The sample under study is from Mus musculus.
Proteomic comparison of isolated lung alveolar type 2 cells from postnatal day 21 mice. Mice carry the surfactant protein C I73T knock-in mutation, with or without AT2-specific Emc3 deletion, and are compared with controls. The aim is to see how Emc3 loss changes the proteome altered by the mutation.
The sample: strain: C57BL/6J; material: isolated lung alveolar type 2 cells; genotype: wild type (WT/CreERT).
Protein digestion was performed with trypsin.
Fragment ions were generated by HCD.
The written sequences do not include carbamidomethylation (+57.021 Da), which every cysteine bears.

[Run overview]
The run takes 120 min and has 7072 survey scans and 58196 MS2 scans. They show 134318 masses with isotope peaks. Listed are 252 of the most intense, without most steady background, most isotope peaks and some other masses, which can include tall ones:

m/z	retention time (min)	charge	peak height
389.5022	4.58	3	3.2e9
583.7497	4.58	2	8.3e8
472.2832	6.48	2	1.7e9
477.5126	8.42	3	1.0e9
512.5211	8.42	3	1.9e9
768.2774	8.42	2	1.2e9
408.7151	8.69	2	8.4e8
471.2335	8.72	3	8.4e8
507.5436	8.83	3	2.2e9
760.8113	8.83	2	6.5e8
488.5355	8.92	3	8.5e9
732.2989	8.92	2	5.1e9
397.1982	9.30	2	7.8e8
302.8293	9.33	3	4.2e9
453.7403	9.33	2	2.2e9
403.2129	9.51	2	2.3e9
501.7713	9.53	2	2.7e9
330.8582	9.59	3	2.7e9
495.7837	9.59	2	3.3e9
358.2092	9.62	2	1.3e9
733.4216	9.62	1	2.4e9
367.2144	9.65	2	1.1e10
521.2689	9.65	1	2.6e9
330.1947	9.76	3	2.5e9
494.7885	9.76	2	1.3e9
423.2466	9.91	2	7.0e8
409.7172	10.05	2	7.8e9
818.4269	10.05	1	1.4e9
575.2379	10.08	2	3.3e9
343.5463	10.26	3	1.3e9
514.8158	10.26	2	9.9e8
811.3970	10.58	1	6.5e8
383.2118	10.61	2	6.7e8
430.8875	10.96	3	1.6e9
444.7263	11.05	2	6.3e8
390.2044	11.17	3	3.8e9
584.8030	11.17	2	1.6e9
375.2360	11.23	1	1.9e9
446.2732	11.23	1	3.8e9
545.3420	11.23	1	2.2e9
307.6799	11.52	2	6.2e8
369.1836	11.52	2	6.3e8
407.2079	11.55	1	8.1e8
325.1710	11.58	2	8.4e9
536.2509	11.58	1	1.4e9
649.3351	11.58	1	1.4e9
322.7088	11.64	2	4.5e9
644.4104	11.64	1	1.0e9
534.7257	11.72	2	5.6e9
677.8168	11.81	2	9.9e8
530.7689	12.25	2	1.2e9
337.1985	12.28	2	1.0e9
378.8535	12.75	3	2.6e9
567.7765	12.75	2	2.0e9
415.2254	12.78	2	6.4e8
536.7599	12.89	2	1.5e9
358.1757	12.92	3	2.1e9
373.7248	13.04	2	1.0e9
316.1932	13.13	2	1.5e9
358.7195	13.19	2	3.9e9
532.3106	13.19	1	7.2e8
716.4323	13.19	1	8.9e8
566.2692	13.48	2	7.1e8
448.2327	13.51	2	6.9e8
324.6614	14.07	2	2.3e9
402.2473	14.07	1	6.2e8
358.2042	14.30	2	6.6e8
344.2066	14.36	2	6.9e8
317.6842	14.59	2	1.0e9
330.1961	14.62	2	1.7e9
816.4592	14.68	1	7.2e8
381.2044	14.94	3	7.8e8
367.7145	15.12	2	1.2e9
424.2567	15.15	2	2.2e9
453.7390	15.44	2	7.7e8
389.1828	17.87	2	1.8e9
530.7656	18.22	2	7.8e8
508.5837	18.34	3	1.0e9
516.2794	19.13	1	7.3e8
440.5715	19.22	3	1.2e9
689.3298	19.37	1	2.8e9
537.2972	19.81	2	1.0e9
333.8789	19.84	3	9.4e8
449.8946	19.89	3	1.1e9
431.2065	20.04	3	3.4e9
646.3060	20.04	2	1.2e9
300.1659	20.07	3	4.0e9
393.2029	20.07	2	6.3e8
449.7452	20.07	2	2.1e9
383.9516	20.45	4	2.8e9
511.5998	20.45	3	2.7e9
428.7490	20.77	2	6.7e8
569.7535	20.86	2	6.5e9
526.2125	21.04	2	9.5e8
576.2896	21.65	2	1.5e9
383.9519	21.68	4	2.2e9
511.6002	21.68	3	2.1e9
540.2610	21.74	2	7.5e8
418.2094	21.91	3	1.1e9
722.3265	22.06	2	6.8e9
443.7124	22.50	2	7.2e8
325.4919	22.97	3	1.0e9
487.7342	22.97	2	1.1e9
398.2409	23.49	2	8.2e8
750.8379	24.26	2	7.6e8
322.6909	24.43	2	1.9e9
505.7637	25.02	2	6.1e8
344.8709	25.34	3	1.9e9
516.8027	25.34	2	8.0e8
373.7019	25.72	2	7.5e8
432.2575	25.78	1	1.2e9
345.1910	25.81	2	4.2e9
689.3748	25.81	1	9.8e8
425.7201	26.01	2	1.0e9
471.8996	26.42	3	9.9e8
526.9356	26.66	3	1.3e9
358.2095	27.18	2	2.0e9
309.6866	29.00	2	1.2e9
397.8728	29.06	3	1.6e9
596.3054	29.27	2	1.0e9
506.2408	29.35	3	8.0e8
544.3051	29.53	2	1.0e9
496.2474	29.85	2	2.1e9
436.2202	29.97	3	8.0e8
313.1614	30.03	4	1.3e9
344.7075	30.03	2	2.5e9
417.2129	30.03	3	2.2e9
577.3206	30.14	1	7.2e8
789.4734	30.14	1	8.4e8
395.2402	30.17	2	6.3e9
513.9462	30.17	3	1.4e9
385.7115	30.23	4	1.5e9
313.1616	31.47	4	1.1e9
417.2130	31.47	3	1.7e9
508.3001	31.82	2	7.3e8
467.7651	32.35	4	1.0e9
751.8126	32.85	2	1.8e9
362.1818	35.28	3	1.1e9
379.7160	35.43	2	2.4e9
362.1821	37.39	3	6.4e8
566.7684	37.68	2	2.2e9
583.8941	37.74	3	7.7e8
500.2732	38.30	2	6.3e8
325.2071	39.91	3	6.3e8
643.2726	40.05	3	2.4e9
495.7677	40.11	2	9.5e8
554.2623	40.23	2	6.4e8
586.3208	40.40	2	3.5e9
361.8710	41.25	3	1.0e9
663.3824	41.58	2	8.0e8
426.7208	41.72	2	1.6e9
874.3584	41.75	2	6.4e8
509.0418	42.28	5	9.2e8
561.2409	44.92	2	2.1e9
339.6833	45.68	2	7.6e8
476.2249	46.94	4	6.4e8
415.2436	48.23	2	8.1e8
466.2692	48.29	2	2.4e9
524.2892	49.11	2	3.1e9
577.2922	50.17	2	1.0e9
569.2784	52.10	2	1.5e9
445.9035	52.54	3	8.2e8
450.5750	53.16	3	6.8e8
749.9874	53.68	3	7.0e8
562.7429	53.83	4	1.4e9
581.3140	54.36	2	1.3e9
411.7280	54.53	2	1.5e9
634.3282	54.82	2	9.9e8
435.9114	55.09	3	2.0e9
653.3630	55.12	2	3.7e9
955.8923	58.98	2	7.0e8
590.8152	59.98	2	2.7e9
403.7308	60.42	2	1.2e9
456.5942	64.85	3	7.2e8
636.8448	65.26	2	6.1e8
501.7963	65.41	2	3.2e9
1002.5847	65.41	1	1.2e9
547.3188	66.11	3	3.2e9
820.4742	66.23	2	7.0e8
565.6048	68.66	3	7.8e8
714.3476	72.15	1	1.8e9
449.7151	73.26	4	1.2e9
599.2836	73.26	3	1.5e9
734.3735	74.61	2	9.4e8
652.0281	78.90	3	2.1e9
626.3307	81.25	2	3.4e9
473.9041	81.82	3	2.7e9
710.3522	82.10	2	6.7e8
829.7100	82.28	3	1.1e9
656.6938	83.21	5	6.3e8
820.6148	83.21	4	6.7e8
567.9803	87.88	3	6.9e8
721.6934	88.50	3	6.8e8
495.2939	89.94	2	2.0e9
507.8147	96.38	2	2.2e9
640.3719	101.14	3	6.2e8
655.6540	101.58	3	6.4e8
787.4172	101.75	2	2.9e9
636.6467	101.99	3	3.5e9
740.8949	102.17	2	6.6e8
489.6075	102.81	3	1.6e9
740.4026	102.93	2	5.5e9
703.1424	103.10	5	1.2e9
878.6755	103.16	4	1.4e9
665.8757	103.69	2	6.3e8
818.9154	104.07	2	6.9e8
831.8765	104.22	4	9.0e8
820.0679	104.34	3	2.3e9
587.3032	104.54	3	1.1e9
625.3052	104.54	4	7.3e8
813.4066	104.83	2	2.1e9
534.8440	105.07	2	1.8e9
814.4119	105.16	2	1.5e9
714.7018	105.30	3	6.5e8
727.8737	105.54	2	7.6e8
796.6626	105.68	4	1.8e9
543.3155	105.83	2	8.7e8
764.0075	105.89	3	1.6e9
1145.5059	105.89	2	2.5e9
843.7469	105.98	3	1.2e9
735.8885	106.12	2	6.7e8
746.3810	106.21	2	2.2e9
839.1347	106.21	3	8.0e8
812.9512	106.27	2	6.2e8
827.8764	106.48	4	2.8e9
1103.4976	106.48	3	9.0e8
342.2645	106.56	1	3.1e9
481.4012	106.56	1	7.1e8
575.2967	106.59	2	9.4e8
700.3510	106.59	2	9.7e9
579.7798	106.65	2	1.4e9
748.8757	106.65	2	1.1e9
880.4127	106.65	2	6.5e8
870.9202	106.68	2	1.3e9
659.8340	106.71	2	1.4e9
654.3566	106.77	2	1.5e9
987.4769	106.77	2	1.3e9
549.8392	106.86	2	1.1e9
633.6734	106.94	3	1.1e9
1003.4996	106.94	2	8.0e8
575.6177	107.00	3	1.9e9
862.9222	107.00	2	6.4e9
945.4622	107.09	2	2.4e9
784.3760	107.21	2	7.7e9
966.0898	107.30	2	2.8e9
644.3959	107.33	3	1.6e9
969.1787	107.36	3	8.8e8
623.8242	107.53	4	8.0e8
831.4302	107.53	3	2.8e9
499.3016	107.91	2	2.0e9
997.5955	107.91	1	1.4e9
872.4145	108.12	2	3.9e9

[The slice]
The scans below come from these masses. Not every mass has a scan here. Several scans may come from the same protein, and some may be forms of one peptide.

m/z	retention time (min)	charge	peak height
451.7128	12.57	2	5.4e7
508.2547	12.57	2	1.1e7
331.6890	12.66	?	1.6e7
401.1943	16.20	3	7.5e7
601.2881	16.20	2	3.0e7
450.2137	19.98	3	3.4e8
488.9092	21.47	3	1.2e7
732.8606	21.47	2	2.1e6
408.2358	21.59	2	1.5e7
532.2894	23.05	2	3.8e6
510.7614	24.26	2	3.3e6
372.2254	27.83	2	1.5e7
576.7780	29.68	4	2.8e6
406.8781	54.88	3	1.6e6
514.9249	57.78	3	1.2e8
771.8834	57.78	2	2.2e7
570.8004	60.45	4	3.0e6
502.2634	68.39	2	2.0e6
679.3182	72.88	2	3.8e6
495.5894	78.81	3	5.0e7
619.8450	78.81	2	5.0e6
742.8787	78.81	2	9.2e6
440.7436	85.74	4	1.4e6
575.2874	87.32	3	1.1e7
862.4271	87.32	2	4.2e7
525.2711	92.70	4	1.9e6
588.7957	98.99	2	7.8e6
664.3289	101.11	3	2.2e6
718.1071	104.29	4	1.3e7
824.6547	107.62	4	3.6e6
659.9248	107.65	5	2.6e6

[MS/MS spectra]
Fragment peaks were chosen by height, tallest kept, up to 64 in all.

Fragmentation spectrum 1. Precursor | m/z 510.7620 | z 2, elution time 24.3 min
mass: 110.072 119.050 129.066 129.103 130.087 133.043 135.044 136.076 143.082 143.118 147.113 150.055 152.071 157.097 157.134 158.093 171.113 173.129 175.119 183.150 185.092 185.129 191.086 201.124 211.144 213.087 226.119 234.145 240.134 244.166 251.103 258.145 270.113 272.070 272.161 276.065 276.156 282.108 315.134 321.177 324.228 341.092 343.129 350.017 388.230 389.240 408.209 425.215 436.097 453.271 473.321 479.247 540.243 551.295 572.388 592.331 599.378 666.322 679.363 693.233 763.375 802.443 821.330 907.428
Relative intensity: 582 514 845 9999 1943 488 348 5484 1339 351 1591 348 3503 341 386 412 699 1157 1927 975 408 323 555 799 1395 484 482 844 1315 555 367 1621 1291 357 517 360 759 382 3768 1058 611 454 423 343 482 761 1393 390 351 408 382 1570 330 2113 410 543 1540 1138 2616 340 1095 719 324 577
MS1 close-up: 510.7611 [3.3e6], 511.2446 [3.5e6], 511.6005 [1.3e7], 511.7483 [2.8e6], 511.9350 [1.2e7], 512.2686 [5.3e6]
Suggested sequence: LGSPDYVNR - confident, 99%
Annotated peaks: 136.076 imm Y; 143.118 a2; 158.093 y1-NH3; 171.113 b2; 175.119 y1; 240.134 b3-H2O; 258.145 b3; 388.230 y3; 551.295 y4; 666.322 y5; 763.375 y6; 907.428 y8

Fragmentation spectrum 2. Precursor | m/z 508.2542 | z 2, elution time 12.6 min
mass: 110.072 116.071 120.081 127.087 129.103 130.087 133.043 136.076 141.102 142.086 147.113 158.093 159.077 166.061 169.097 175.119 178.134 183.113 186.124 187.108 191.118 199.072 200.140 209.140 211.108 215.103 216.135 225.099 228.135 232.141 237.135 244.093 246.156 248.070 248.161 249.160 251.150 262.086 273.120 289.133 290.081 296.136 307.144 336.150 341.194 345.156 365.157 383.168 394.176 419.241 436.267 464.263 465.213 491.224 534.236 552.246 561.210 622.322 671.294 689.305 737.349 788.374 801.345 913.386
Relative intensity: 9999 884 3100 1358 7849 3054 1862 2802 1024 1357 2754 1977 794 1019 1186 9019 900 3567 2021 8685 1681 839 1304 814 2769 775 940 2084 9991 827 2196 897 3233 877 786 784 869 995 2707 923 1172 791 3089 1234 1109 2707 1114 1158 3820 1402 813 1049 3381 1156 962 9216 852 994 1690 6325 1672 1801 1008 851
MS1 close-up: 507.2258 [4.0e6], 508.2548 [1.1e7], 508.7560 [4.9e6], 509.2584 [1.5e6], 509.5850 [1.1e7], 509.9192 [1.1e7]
Suggested sequence: LNVHSASCK - confident, 99%
Annotated peaks: 110.072 imm H; 129.103 y1-H2O; 130.087 y1-NH3; 133.043 imm C(cam); 147.113 y1; 159.077 internal SA; 200.140 a2; 209.140 internal VH-CO; 211.108 b2-NH3; 225.099 internal HS; 228.135 b2; 237.135 internal VH; 248.070 internal SC; 289.133 y2-H2O; 296.136 internal HSA; 307.144 y2; 336.150 y6-H2O++; 345.156 y6++; 383.168 internal HSAS; 394.176 y3; 436.267 a4; 464.263 b4; 465.213 y4; 534.236 y5-H2O; 552.246 y5; 671.294 y6-H2O; 689.305 y6; 788.374 y7

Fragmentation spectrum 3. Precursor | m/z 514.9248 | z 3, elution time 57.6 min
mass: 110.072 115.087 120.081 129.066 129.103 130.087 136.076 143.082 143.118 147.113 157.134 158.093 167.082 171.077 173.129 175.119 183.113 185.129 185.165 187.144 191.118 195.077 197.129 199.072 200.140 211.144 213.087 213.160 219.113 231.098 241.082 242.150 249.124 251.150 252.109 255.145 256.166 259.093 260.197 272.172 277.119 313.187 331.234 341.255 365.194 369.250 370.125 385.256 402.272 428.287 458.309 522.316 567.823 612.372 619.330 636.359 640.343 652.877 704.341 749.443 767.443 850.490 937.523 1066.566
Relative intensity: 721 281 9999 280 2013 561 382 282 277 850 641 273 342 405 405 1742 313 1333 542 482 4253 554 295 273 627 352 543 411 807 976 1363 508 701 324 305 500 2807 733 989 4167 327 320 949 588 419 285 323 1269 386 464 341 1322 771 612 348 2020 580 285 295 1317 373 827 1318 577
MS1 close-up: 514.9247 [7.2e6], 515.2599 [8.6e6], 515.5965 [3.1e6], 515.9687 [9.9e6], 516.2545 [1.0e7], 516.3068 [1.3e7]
Suggested sequence: AFEEESTLNHIPR - confident, 99%
Annotated peaks: 110.072 imm H; 120.081 imm F; 158.093 y1-NH3; 175.119 y1; 191.118 a2; 211.144 internal IP; 219.113 b2; 231.098 internal EE-CO; 241.082 internal EE-H2O; 249.124 internal FE-CO; 251.150 internal HI; 252.109 internal NH; 255.145 y2-NH3; 259.093 internal EE; 272.172 y2; 277.119 internal FE; 365.194 internal LNH; 385.256 y3; 522.316 y4; 619.330 y5-NH3; 636.359 y5; 749.443 y6; 850.490 y7; 937.523 y8; 1066.566 y9

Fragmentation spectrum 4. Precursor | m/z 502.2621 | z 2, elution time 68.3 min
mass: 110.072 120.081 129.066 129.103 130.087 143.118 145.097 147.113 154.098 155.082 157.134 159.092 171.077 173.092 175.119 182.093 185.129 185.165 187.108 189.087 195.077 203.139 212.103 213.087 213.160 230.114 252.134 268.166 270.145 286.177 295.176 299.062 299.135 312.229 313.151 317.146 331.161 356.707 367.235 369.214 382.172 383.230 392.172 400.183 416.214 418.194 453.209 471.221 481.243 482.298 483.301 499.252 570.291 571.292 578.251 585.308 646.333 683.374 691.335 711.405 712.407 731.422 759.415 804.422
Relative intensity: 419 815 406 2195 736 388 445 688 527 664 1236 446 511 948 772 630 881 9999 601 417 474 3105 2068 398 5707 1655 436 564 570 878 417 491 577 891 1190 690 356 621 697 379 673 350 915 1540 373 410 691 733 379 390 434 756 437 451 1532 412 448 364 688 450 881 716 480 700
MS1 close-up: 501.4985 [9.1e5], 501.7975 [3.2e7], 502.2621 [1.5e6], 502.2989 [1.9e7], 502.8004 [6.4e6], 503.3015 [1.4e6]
Suggested sequence: QALLWGCR - fairly confident, 90%
Annotated peaks: 159.092 imm W; 175.119 y1; 182.093 b2-H2O; 295.176 b3-H2O; 392.172 y3; 578.251 y4; 691.335 y5; 804.422 y6

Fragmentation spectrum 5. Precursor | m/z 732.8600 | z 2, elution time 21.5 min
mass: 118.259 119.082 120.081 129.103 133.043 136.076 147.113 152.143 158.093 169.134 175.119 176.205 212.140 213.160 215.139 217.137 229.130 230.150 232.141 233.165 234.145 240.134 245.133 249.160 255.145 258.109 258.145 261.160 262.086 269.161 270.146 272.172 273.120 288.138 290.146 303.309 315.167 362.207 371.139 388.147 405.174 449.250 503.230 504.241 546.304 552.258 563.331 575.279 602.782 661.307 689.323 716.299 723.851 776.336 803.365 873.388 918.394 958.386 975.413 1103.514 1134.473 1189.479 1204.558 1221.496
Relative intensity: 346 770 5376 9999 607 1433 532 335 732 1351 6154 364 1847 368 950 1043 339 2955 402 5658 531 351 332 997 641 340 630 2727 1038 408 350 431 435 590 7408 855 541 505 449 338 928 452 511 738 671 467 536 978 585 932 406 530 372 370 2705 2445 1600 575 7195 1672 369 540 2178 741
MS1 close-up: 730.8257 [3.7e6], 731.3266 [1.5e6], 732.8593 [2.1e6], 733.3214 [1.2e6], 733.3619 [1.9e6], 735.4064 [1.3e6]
Suggested sequence: FLTKGDNNAVDDR - confident, 99%
Annotated peaks: 120.081 imm F; 158.093 y1-NH3; 175.119 y1; 212.140 internal TK-H2O; 215.139 internal LT; 230.150 internal TK; 233.165 a2; 261.160 b2; 273.120 y2-NH3; 290.146 y2; 362.207 b3; 388.147 y3-NH3; 405.174 y3; 504.241 y4; 552.258 y10++; 575.279 y5; 602.782 y11++; 689.323 y6; 723.851 precursor-H2O++; 803.365 y7; 918.394 y8; 958.386 y9-NH3; 975.413 y9; 1103.514 y10; 1204.558 y11

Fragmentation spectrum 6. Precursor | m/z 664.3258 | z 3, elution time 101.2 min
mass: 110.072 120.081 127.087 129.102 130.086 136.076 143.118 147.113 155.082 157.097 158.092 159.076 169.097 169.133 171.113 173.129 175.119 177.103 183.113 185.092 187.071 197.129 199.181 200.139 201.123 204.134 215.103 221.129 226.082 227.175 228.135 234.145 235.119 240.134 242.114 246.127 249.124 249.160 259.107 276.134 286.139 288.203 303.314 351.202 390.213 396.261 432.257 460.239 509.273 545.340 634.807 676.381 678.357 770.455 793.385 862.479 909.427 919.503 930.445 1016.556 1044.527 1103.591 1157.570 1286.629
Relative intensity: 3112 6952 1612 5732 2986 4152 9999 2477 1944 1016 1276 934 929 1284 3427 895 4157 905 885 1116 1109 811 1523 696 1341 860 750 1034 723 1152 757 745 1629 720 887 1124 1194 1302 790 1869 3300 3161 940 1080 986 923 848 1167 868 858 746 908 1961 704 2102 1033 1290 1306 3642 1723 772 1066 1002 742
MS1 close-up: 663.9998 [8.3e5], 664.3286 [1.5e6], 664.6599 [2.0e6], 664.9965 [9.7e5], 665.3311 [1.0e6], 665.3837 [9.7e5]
Suggested sequence: GLDATTFQNIHDFNELR - confident, 99%
Annotated peaks: 110.072 imm H; 120.081 imm F; 143.118 a2; 158.092 y1-NH3; 159.076 internal DA-CO; 171.113 b2; 175.119 y1; 187.071 internal DA; 200.139 internal NI-CO; 221.129 internal TF-CO; 228.135 internal NI; 249.124 internal TF; 276.134 internal FQ; 286.139 b3; 288.203 y2; 634.807 y10-NH3++; 678.357 y5; 793.385 y6; 930.445 y7; 1157.570 y9

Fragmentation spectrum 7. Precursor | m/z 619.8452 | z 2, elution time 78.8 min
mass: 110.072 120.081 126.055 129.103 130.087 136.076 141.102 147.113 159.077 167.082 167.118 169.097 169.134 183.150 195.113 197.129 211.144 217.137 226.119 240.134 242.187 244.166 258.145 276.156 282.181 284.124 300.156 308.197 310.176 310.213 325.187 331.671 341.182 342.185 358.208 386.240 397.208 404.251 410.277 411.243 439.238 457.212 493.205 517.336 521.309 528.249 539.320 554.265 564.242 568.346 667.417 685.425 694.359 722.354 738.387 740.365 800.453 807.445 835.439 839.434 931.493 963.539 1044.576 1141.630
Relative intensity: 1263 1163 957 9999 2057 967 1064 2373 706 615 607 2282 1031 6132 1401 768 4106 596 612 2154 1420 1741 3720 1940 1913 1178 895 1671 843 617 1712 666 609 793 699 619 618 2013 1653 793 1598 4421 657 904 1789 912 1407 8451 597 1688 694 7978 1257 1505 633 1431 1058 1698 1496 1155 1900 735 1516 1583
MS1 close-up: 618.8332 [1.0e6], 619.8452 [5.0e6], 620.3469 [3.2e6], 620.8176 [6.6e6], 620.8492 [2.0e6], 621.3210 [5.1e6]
Suggested sequence: PPLMDPALKEK - confident, 99%
Annotated peaks: 129.103 y1-H2O; 130.087 y1-NH3; 141.102 internal PA-CO; 147.113 y1; 167.118 a2; 169.097 internal PA; 183.150 internal PL-CO; 195.113 b2; 211.144 internal PL; 242.187 internal LK; 258.145 y2-H2O; 276.156 y2; 282.181 internal PAL; 284.124 internal DPA; 308.197 b3; 342.185 internal PLM; 386.240 y3-H2O; 397.208 internal DPAL; 404.251 y3; 410.277 internal PALK; 411.243 a4; 439.238 b4; 457.212 internal PLMD; 517.336 y4; 539.320 internal PALKE; 554.265 b5; 667.417 y6-H2O; 685.425 y6; 694.359 a7; 722.354 b7; 800.453 y7; 807.445 a8; 835.439 b8; 931.493 y8; 963.539 b9; 1044.576 y9; 1141.630 y10

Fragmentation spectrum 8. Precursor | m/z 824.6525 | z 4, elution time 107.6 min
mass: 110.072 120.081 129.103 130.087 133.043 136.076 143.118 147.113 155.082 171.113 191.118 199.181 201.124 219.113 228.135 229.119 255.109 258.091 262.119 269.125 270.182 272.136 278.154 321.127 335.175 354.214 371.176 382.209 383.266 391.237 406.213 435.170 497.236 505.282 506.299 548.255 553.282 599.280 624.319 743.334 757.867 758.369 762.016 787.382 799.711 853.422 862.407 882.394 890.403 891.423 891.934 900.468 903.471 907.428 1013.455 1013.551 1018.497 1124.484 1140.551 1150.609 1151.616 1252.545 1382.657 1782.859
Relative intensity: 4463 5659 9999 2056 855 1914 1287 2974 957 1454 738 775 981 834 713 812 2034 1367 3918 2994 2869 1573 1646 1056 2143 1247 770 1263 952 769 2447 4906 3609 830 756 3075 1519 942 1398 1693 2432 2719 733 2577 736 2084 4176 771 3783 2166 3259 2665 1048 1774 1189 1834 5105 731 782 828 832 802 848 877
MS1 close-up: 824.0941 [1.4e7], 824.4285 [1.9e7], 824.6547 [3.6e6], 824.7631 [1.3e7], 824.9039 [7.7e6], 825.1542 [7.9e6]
Suggested sequence: DRPTEGSFKPGNIDPCLCTHLIYAFAGMK - confident, 99%
Annotated peaks: 110.072 imm H; 120.081 imm F; 129.103 y1-H2O; 130.087 y1-NH3; 133.043 imm C(cam); 136.076 imm Y; 147.113 y1; 155.082 internal PG; 191.118 internal AF-CO; 201.124 internal ID-CO; 219.113 internal AF; 228.135 internal NI; 229.119 internal ID; 255.109 b2-NH3; 258.091 internal PC; 269.125 internal PGN; 272.136 b2; 278.154 y2; 335.175 y3; 371.176 internal PCL; 382.209 internal PGNI; 406.213 y4; 497.236 internal PGNID; 553.282 y5; 599.280 b5; 624.319 y6; 743.334 b7; 757.867 b14++; 758.369 b14++ isotope; 787.382 y7; 862.407 a8; 890.403 b8; 900.468 y8; 1013.551 y9; 1018.497 b9; 1150.609 y10; 1151.616 y10 isotope

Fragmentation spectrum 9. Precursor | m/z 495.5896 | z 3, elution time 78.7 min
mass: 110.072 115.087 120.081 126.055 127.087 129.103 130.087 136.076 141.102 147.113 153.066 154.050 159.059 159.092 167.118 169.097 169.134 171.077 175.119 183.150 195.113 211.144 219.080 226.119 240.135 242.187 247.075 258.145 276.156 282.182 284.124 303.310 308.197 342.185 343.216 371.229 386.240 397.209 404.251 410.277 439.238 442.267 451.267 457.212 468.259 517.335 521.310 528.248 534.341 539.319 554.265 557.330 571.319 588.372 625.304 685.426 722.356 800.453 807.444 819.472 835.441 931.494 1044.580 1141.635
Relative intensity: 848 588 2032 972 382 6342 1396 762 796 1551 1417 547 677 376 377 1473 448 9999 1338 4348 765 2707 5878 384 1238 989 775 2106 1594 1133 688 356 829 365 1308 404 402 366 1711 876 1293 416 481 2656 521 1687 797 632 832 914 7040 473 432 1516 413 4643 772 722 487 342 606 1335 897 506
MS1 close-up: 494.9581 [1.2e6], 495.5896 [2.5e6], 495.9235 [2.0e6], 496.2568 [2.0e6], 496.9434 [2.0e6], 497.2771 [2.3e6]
Against scan 7, this peptide measures about 246.07 Da heavier. The two peak together, so the shorter may have broken off the longer in the ion source. The peaks in common include that scan's y2, y3, y4, y6, y7, y8, y9 and y10. Moved by the same mass: scan 7's b3 to 554.265 (b5 here).
Suggested sequence: DMPPLMDPALKEK - confident, 99%
Annotated peaks: 129.103 y1-H2O; 130.087 y1-NH3; 147.113 y1; 219.080 a2; 247.075 b2; 258.145 y2-H2O; 276.156 y2; 282.182 internal PAL; 284.124 internal DPA; 308.197 internal PPL; 342.185 internal PLM; 343.216 y6++; 371.229 internal LKE; 386.240 y3-H2O; 397.209 internal DPAL; 404.251 y3; 410.277 internal PALK; 439.238 internal MPPL; 442.267 internal ALKE; 457.212 internal PLMD; 517.335 y4; 539.319 internal PALKE; 554.265 b5; 571.319 y10++; 588.372 y5; 625.304 internal PLMDPA; 685.426 y6; 800.453 y7; 931.494 y8; 1044.580 y9; 1141.635 y10

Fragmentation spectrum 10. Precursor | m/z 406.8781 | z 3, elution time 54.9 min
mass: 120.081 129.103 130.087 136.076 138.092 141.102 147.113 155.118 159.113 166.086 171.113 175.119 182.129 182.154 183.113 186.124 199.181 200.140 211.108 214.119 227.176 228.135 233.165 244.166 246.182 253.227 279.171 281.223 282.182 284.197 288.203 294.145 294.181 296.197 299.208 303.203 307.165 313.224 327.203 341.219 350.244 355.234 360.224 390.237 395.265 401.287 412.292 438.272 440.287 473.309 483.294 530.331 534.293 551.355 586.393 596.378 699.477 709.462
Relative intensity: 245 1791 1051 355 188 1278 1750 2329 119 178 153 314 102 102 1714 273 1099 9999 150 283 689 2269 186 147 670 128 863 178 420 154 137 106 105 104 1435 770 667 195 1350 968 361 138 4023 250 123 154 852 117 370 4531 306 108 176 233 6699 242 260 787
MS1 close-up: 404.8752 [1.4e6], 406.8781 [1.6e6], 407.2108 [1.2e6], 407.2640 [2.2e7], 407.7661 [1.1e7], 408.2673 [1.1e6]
Suggested sequence: GIGLPCSTTQGK - fairly confident, 95%
Annotated peaks: 129.103 y1-H2O; 130.087 y1-NH3; 147.113 y1; 171.113 b2; 186.124 y2-H2O; 200.140 a3; 228.135 b3; 284.197 internal IGL; 313.224 a4; 341.219 b4; 438.272 b5; 534.293 y5

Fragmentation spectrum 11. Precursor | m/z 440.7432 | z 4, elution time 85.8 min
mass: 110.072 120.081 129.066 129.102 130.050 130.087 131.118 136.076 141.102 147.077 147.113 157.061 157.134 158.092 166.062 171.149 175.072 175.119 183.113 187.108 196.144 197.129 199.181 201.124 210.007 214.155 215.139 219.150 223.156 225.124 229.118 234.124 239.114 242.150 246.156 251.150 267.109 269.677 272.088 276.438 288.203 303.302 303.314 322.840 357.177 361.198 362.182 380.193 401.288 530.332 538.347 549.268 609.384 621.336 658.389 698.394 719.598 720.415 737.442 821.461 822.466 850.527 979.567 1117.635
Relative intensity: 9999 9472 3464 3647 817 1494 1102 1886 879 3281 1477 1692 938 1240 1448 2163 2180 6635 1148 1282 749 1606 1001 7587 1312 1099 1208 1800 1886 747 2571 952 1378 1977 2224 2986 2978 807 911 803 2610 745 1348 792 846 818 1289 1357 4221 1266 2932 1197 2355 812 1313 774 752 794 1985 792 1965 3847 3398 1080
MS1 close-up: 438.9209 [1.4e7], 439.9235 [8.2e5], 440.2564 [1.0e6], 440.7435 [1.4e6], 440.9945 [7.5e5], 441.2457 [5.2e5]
Suggested sequence: SSDLQLHELQAHLLR - confident, 99%
Annotated peaks: 110.072 imm H; 147.077 a2; 157.061 b2-H2O; 158.092 y1-NH3; 175.072 b2; 175.119 y1; 269.677 y4++; 272.088 b3-H2O; 288.203 y2; 357.177 internal DLQ; 362.182 internal LHE-H2O; 380.193 internal LHE; 401.288 y3; 538.347 y4; 609.384 y5; 720.415 y6-NH3; 737.442 y6; 850.527 y7; 979.567 y8

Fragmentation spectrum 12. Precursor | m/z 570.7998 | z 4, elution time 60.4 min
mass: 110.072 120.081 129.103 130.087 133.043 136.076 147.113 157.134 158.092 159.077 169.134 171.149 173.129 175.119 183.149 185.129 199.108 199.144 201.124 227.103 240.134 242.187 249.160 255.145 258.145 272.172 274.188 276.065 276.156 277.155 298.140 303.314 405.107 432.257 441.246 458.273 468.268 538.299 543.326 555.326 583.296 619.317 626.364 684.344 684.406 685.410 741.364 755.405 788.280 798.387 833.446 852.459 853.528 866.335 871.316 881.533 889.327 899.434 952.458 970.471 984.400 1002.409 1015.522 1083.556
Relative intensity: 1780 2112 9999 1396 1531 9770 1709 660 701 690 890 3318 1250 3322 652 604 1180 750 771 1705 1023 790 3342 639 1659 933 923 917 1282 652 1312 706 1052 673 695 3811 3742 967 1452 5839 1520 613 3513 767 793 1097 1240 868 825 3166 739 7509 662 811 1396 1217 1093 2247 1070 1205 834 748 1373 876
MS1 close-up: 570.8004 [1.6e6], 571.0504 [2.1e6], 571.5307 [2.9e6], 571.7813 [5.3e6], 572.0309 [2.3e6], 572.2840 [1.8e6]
Suggested sequence: IYSLKVECGSKYPEAPPSVR - fairly confident, 90%
Annotated peaks: 133.043 imm C(cam); 136.076 imm Y; 158.092 y1-NH3; 175.119 y1; 249.160 a2; 274.188 y2; 277.155 b2; 298.140 internal PEA; 441.246 y4-NH3; 458.273 y4; 538.299 y5-NH3; 555.326 y5; 626.364 y6; 755.405 y7; 852.459 y8; 1015.522 y9

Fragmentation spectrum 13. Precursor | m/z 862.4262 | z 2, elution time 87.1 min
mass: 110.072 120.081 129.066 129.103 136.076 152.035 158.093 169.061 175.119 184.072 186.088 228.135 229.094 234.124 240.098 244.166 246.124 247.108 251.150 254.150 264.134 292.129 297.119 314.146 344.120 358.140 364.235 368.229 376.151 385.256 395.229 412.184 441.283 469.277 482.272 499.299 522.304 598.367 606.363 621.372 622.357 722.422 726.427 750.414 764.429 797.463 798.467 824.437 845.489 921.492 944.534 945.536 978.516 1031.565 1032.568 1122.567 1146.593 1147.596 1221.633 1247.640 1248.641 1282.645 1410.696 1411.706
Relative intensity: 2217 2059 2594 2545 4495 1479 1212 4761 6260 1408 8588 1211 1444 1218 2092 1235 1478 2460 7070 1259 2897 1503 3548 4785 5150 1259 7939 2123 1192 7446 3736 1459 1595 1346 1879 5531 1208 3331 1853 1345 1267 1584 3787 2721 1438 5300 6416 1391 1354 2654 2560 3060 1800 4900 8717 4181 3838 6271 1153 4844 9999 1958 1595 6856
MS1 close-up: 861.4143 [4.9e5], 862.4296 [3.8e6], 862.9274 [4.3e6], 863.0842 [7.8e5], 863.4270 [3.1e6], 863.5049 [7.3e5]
Suggested sequence: GQQYTDSFAQVNPLR - confident, 99%
Annotated peaks: 120.081 imm F; 136.076 imm Y; 158.093 a2; 169.061 b2-NH3; 175.119 y1; 186.088 b2; 297.119 b3-NH3; 314.146 b3; 368.229 y3-NH3; 385.256 y3; 482.272 y4-NH3; 499.299 y4; 598.367 y5; 726.427 y6; 797.463 y7; 944.534 y8; 945.536 y8 isotope; 1031.565 y9; 1146.593 y10; 1247.640 y11; 1410.696 y12

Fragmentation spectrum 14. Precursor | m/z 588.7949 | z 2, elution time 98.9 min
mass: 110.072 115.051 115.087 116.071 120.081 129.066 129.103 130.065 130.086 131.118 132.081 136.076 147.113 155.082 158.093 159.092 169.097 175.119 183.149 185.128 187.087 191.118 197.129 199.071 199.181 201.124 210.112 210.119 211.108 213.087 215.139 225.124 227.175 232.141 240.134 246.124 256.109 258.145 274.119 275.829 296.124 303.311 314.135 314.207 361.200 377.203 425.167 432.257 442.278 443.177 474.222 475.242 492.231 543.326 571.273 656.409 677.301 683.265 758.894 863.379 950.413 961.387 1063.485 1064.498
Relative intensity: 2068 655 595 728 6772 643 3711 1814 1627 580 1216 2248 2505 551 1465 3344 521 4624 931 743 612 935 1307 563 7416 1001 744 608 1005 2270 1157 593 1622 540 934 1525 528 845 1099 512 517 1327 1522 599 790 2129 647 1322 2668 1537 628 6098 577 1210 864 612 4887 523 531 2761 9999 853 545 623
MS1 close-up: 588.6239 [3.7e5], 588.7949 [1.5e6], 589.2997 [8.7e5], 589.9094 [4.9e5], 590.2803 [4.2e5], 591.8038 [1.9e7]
Suggested sequence: LLSWSDNWR - confident, 99%
Annotated peaks: 158.093 y1-NH3; 159.092 imm W; 175.119 y1; 199.181 a2; 201.124 internal LS; 227.175 b2; 246.124 internal SW-CO; 256.109 internal SW-H2O; 274.119 internal SW; 314.207 b3; 361.200 y2; 475.242 y3; 677.301 y5; 863.379 y6; 950.413 y7

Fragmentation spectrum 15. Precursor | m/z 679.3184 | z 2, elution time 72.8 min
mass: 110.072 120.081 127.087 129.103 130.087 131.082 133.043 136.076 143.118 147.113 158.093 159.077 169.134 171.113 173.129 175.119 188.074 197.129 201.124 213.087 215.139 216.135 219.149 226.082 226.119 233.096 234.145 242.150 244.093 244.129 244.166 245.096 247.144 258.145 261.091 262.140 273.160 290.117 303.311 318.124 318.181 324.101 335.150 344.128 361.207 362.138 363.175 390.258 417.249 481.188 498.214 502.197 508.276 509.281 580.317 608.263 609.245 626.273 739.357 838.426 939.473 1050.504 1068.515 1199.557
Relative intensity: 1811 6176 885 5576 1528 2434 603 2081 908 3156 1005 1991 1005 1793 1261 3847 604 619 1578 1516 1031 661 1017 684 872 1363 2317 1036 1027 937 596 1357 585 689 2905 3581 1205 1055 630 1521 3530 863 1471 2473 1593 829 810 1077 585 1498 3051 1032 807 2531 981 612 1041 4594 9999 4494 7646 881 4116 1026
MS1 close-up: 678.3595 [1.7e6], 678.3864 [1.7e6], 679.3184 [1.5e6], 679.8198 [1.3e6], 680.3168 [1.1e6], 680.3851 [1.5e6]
Suggested sequence: SAMETVLQYCR - confident, 99%
Annotated peaks: 131.082 a2; 133.043 imm C(cam); 136.076 imm Y; 158.093 y1-NH3; 159.077 b2; 173.129 internal TV-CO; 175.119 y1; 201.124 internal TV; 233.096 internal ME-CO; 242.150 internal LQ; 261.091 internal ME; 290.117 b3; 318.124 y2-NH3; 324.101 internal YC; 335.150 y2; 344.128 internal MET-H2O; 362.138 internal MET; 481.188 y3-NH3; 498.214 y3; 502.197 b5-H2O; 608.263 y4-H2O; 609.245 y4-NH3; 626.273 y4; 739.357 y5; 838.426 y6; 939.473 y7; 1050.504 y8-H2O; 1068.515 y8; 1199.557 y9

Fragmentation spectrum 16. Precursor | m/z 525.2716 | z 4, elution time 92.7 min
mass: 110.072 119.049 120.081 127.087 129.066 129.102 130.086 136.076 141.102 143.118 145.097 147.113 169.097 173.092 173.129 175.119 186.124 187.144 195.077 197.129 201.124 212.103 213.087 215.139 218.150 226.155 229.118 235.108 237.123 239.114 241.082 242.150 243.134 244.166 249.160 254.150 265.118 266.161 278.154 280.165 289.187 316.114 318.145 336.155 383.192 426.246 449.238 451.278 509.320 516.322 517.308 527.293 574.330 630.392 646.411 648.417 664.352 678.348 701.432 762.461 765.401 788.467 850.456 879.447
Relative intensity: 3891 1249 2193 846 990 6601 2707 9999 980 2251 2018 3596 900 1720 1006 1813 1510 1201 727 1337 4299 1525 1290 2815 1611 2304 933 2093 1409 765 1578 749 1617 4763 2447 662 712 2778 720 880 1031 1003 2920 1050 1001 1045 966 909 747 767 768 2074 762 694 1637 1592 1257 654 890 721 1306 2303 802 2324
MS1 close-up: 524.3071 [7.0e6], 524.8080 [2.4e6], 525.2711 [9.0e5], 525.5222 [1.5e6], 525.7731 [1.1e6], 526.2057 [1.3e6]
Suggested sequence: ATYIQTIEEGINTHTHAAK - confident, 99%
Annotated peaks: 110.072 imm H; 129.102 y1-H2O; 130.086 y1-NH3; 136.076 imm Y; 145.097 y3++; 147.113 y1; 173.092 b2; 201.124 y2-NH3; 218.150 y2; 289.187 y3; 316.114 internal EEG; 318.145 b3-H2O; 336.155 b3; 426.246 y4; 449.238 b4; 527.293 y5; 664.352 y6; 678.348 b6; 765.401 y7; 879.447 y8

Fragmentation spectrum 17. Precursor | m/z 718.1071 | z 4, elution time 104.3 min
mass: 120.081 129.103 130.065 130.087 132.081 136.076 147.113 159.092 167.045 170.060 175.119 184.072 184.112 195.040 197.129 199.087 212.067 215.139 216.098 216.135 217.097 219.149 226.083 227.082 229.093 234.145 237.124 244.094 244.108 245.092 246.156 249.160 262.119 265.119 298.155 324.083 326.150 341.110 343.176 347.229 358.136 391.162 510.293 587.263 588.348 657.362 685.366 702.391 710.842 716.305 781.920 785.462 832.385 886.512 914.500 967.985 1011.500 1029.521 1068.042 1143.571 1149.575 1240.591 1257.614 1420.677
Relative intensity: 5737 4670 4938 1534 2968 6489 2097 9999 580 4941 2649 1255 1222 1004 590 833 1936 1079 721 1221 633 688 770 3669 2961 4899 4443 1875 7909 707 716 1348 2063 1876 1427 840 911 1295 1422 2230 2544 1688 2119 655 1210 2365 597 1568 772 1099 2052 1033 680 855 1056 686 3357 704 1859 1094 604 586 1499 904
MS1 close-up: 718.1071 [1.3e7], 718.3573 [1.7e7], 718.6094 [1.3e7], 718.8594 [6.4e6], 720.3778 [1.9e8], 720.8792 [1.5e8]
Suggested sequence: NNEITYLSEQDLRDYEALNGLKDR - confident, 99%
Annotated peaks: 136.076 imm Y; 175.119 y1; 212.067 b2-NH3; 229.093 b2; 341.110 b3-NH3; 358.136 b3; 588.348 y5; 685.366 y6-NH3; 702.391 y6; 781.920 y13++; 886.512 y8; 967.985 y16++; 1011.500 y17++; 1068.042 y18++; 1149.575 y19++
Probable second peptide in the scan: WGVFNEYNNDEKFYLSK (3+, m/z 718.34): 147.113 y1; 234.145 y2; 244.108 b2; 343.176 b3; 347.229 y3; 510.293 y4; 657.362 y5; 785.462 y6; 914.500 y7; 1029.521 y8; 1143.571 y9; 1257.614 y10; 1420.677 y11

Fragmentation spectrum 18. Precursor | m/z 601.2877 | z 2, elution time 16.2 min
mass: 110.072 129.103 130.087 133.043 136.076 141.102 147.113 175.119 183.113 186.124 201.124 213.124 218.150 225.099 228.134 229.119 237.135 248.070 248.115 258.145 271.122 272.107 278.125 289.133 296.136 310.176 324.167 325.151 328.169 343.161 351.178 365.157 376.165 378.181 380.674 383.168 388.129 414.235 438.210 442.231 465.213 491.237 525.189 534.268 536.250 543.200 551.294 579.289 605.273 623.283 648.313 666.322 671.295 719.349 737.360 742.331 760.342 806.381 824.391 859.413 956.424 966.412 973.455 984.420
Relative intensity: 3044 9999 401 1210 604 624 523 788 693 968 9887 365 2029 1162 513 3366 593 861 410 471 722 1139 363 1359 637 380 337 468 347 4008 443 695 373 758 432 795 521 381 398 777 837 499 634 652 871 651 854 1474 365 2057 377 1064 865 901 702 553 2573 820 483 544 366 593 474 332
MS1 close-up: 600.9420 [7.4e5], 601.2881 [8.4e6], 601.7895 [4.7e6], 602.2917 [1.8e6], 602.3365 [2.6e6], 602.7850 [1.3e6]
Suggested sequence: DLNVHSASCKA - confident, 99%
Annotated peaks: 110.072 imm H; 133.043 imm C(cam); 201.124 a2; 218.150 y2; 225.099 internal HS; 228.134 internal LN; 229.119 b2; 237.135 internal VH; 248.070 internal SC; 278.125 internal HSA-H2O; 289.133 internal CK; 296.136 internal HSA; 324.167 internal VHS; 325.151 b3-H2O; 343.161 b3; 351.178 internal NVH; 376.165 internal SCK; 378.181 y3; 380.674 y7++; 383.168 internal HSAS; 414.235 a4; 438.210 internal NVHS; 442.231 b4; 465.213 y4; 536.250 y5; 551.294 a5; 579.289 b5; 605.273 y6-H2O; 623.283 y6; 648.313 b6-H2O; 666.322 b6; 719.349 b7-H2O; 737.360 b7; 742.331 y7-H2O; 760.342 y7; 806.381 b8-H2O; 824.391 b8; 859.413 y8; 956.424 y9-NH3; 966.412 b9-H2O; 973.455 y9; 984.420 b9

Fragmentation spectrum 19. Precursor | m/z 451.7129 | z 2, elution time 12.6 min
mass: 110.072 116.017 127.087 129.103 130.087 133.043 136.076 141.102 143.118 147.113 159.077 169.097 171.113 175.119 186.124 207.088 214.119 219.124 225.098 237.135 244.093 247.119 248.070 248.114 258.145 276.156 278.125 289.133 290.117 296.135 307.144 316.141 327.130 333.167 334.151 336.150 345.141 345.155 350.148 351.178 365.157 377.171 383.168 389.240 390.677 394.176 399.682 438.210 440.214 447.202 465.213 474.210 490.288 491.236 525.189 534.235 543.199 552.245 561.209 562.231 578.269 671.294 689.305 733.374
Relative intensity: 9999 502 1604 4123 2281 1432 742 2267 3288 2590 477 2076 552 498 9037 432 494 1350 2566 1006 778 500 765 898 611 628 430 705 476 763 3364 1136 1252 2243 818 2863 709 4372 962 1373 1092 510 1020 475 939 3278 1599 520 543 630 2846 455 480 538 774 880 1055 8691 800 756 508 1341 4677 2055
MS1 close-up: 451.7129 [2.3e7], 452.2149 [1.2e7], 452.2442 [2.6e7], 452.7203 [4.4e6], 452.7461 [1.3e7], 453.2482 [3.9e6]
Relative to scan 2, the neutral mass is about 113.08 Da lighter. The two peak together, so the shorter may have broken off the longer in the ion source. Recurring here: scan 2's y1, y2, y3, y4, y5, y6 and y6++. Moved by the same mass: that scan's b4 to 351.178 (b3 here).
Suggested sequence: NVHSASCK - confident, 99%
Annotated peaks: 110.072 imm H; 129.103 y1-H2O; 130.087 y1-NH3; 133.043 imm C(cam); 147.113 y1; 159.077 internal SA; 186.124 a2; 207.088 internal HS-H2O; 214.119 b2; 225.098 internal HS; 237.135 internal VH; 248.070 internal SC; 278.125 internal HSA-H2O; 289.133 y2-H2O; 290.117 y2-NH3; 296.135 internal HSA; 307.144 y2; 333.167 b3-H2O; 334.151 b3-NH3; 336.150 y6-H2O++; 345.155 y6++; 351.178 b3; 383.168 internal HSAS; 394.176 y3; 438.210 b4; 447.202 y4-H2O; 465.213 y4; 491.236 b5-H2O; 534.235 y5-H2O; 552.245 y5; 578.269 b6-H2O; 671.294 y6-H2O; 689.305 y6

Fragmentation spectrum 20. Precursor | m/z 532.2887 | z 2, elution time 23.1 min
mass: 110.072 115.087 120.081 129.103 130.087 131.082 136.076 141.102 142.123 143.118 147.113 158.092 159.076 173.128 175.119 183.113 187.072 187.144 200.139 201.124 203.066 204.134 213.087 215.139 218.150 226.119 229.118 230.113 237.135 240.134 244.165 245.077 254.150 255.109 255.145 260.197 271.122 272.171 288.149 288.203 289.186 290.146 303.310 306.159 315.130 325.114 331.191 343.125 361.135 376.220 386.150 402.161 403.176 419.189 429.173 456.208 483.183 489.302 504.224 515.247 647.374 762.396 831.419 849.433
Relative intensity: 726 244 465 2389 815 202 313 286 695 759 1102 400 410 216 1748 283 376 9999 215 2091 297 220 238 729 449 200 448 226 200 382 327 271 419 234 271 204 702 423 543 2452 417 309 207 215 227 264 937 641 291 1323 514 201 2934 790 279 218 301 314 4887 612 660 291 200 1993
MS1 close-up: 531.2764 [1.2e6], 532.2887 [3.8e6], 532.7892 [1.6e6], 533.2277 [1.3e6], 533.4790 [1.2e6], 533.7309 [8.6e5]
Suggested sequence: TISDGTISAAK - confident, 99%
Annotated peaks: 129.103 y1-H2O; 130.087 y1-NH3; 147.113 y1; 187.144 a2; 200.139 y2-H2O; 201.124 y2-NH3; 215.139 b2; 218.150 y2; 230.113 internal SAA; 289.186 y3; 361.135 internal SDGT; 376.220 y4; 456.208 b5-H2O; 489.302 y5; 647.374 y7; 762.396 y8; 831.419 y9-H2O; 849.433 y9

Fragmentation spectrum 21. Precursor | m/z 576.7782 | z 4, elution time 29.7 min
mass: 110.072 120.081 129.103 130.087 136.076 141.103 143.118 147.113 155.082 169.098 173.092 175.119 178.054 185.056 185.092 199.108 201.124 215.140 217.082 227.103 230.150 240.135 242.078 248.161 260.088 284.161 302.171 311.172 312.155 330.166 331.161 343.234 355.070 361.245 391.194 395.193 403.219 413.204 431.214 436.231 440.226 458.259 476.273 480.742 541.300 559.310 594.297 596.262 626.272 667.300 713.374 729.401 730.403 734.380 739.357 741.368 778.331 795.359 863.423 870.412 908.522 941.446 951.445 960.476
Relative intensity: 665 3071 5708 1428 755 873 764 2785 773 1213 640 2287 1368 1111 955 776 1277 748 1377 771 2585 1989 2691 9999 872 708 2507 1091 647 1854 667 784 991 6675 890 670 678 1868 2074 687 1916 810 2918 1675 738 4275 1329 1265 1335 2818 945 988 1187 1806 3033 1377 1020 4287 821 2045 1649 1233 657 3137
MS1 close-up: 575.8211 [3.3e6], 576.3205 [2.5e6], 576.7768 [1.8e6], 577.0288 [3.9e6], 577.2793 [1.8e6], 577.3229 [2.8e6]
Suggested sequence: ETARPGFEAVDGNPETNKSER - fairly confident, 90%
Annotated peaks: 120.081 imm F; 175.119 y1; 391.194 y3; 440.226 b4-H2O; 480.742 y8++; 594.297 b6-H2O; 734.380 y6; 741.368 b7-H2O; 863.423 y7; 870.412 b8-H2O; 941.446 b9-H2O; 960.476 y8

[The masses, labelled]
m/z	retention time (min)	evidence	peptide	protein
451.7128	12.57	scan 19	NVHSASCK	Chil4
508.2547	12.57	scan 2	LNVHSASCK	Chil4
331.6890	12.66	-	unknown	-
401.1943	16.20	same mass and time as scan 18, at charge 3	DLNVHSASCKA	Chil4
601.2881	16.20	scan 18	DLNVHSASCKA	Chil4
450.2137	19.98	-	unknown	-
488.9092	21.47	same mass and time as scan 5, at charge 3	FLTKGDNNAVDDR	Sec11a
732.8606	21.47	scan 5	FLTKGDNNAVDDR	Sec11a
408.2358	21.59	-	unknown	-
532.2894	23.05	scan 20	TISDGTISAAK	Fnbp1l
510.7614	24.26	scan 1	LGSPDYVNR	Pfkfb4
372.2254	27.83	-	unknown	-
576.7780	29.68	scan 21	ETARPGFEAVDGNPETNKSER	Gbf1
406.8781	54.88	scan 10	GIGLPCSTTQGK	Man2a1
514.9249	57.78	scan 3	AFEEESTLNHIPR	Chil4
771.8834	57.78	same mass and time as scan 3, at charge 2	AFEEESTLNHIPR	Chil4
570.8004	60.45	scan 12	IYSLKVECGSKYPEAPPSVR	Ube2v2
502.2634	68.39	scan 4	QALLWGCR	Plcb3
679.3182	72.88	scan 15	SAMETVLQYCR	Svil
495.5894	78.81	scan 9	DMPPLMDPALKEK	Gstt3
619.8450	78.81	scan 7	PPLMDPALKEK	Gstt3
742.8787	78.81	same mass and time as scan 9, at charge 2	DMPPLMDPALKEK	Gstt3
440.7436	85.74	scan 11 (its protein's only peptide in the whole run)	SSDLQLHELQAHLLR	Alox15 (rests on one peptide)
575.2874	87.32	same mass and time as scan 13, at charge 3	GQQYTDSFAQVNPLR	Gstt3
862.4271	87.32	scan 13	GQQYTDSFAQVNPLR	Gstt3
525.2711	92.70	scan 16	ATYIQTIEEGINTHTHAAK	Svil
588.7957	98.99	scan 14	LLSWSDNWR	Nt5c
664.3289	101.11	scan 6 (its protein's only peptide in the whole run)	GLDATTFQNIHDFNELR	Cspp1 (rests on one peptide)
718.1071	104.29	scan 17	NNEITYLSEQDLRDYEALNGLKDR	Chil4
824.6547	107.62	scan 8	DRPTEGSFKPGNIDPCLCTHLIYAFAGMK	Chil4
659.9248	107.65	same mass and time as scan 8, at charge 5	DRPTEGSFKPGNIDPCLCTHLIYAFAGMK	Chil4

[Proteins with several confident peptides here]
- Scans 2, 3, 8, 17, 18 and 19: 6 peptides of Chitinase-like protein 4 (Chil4, Q91Z98). These scans cover residues 34-86, 165-177 and 386-396 of its 402 residues.
- Scans 7, 9 and 13: 3 peptides of Glutathione S-transferase theta-3 (Gstt3, Q99L20). These scans cover residues 38-52 and 219-231 of its 241 residues.
- Scans 15 and 16: 2 peptides of Supervillin (Svil, Q8K4L3). These scans cover residues 1469-1487 and 2038-2048 of its 2170 residues.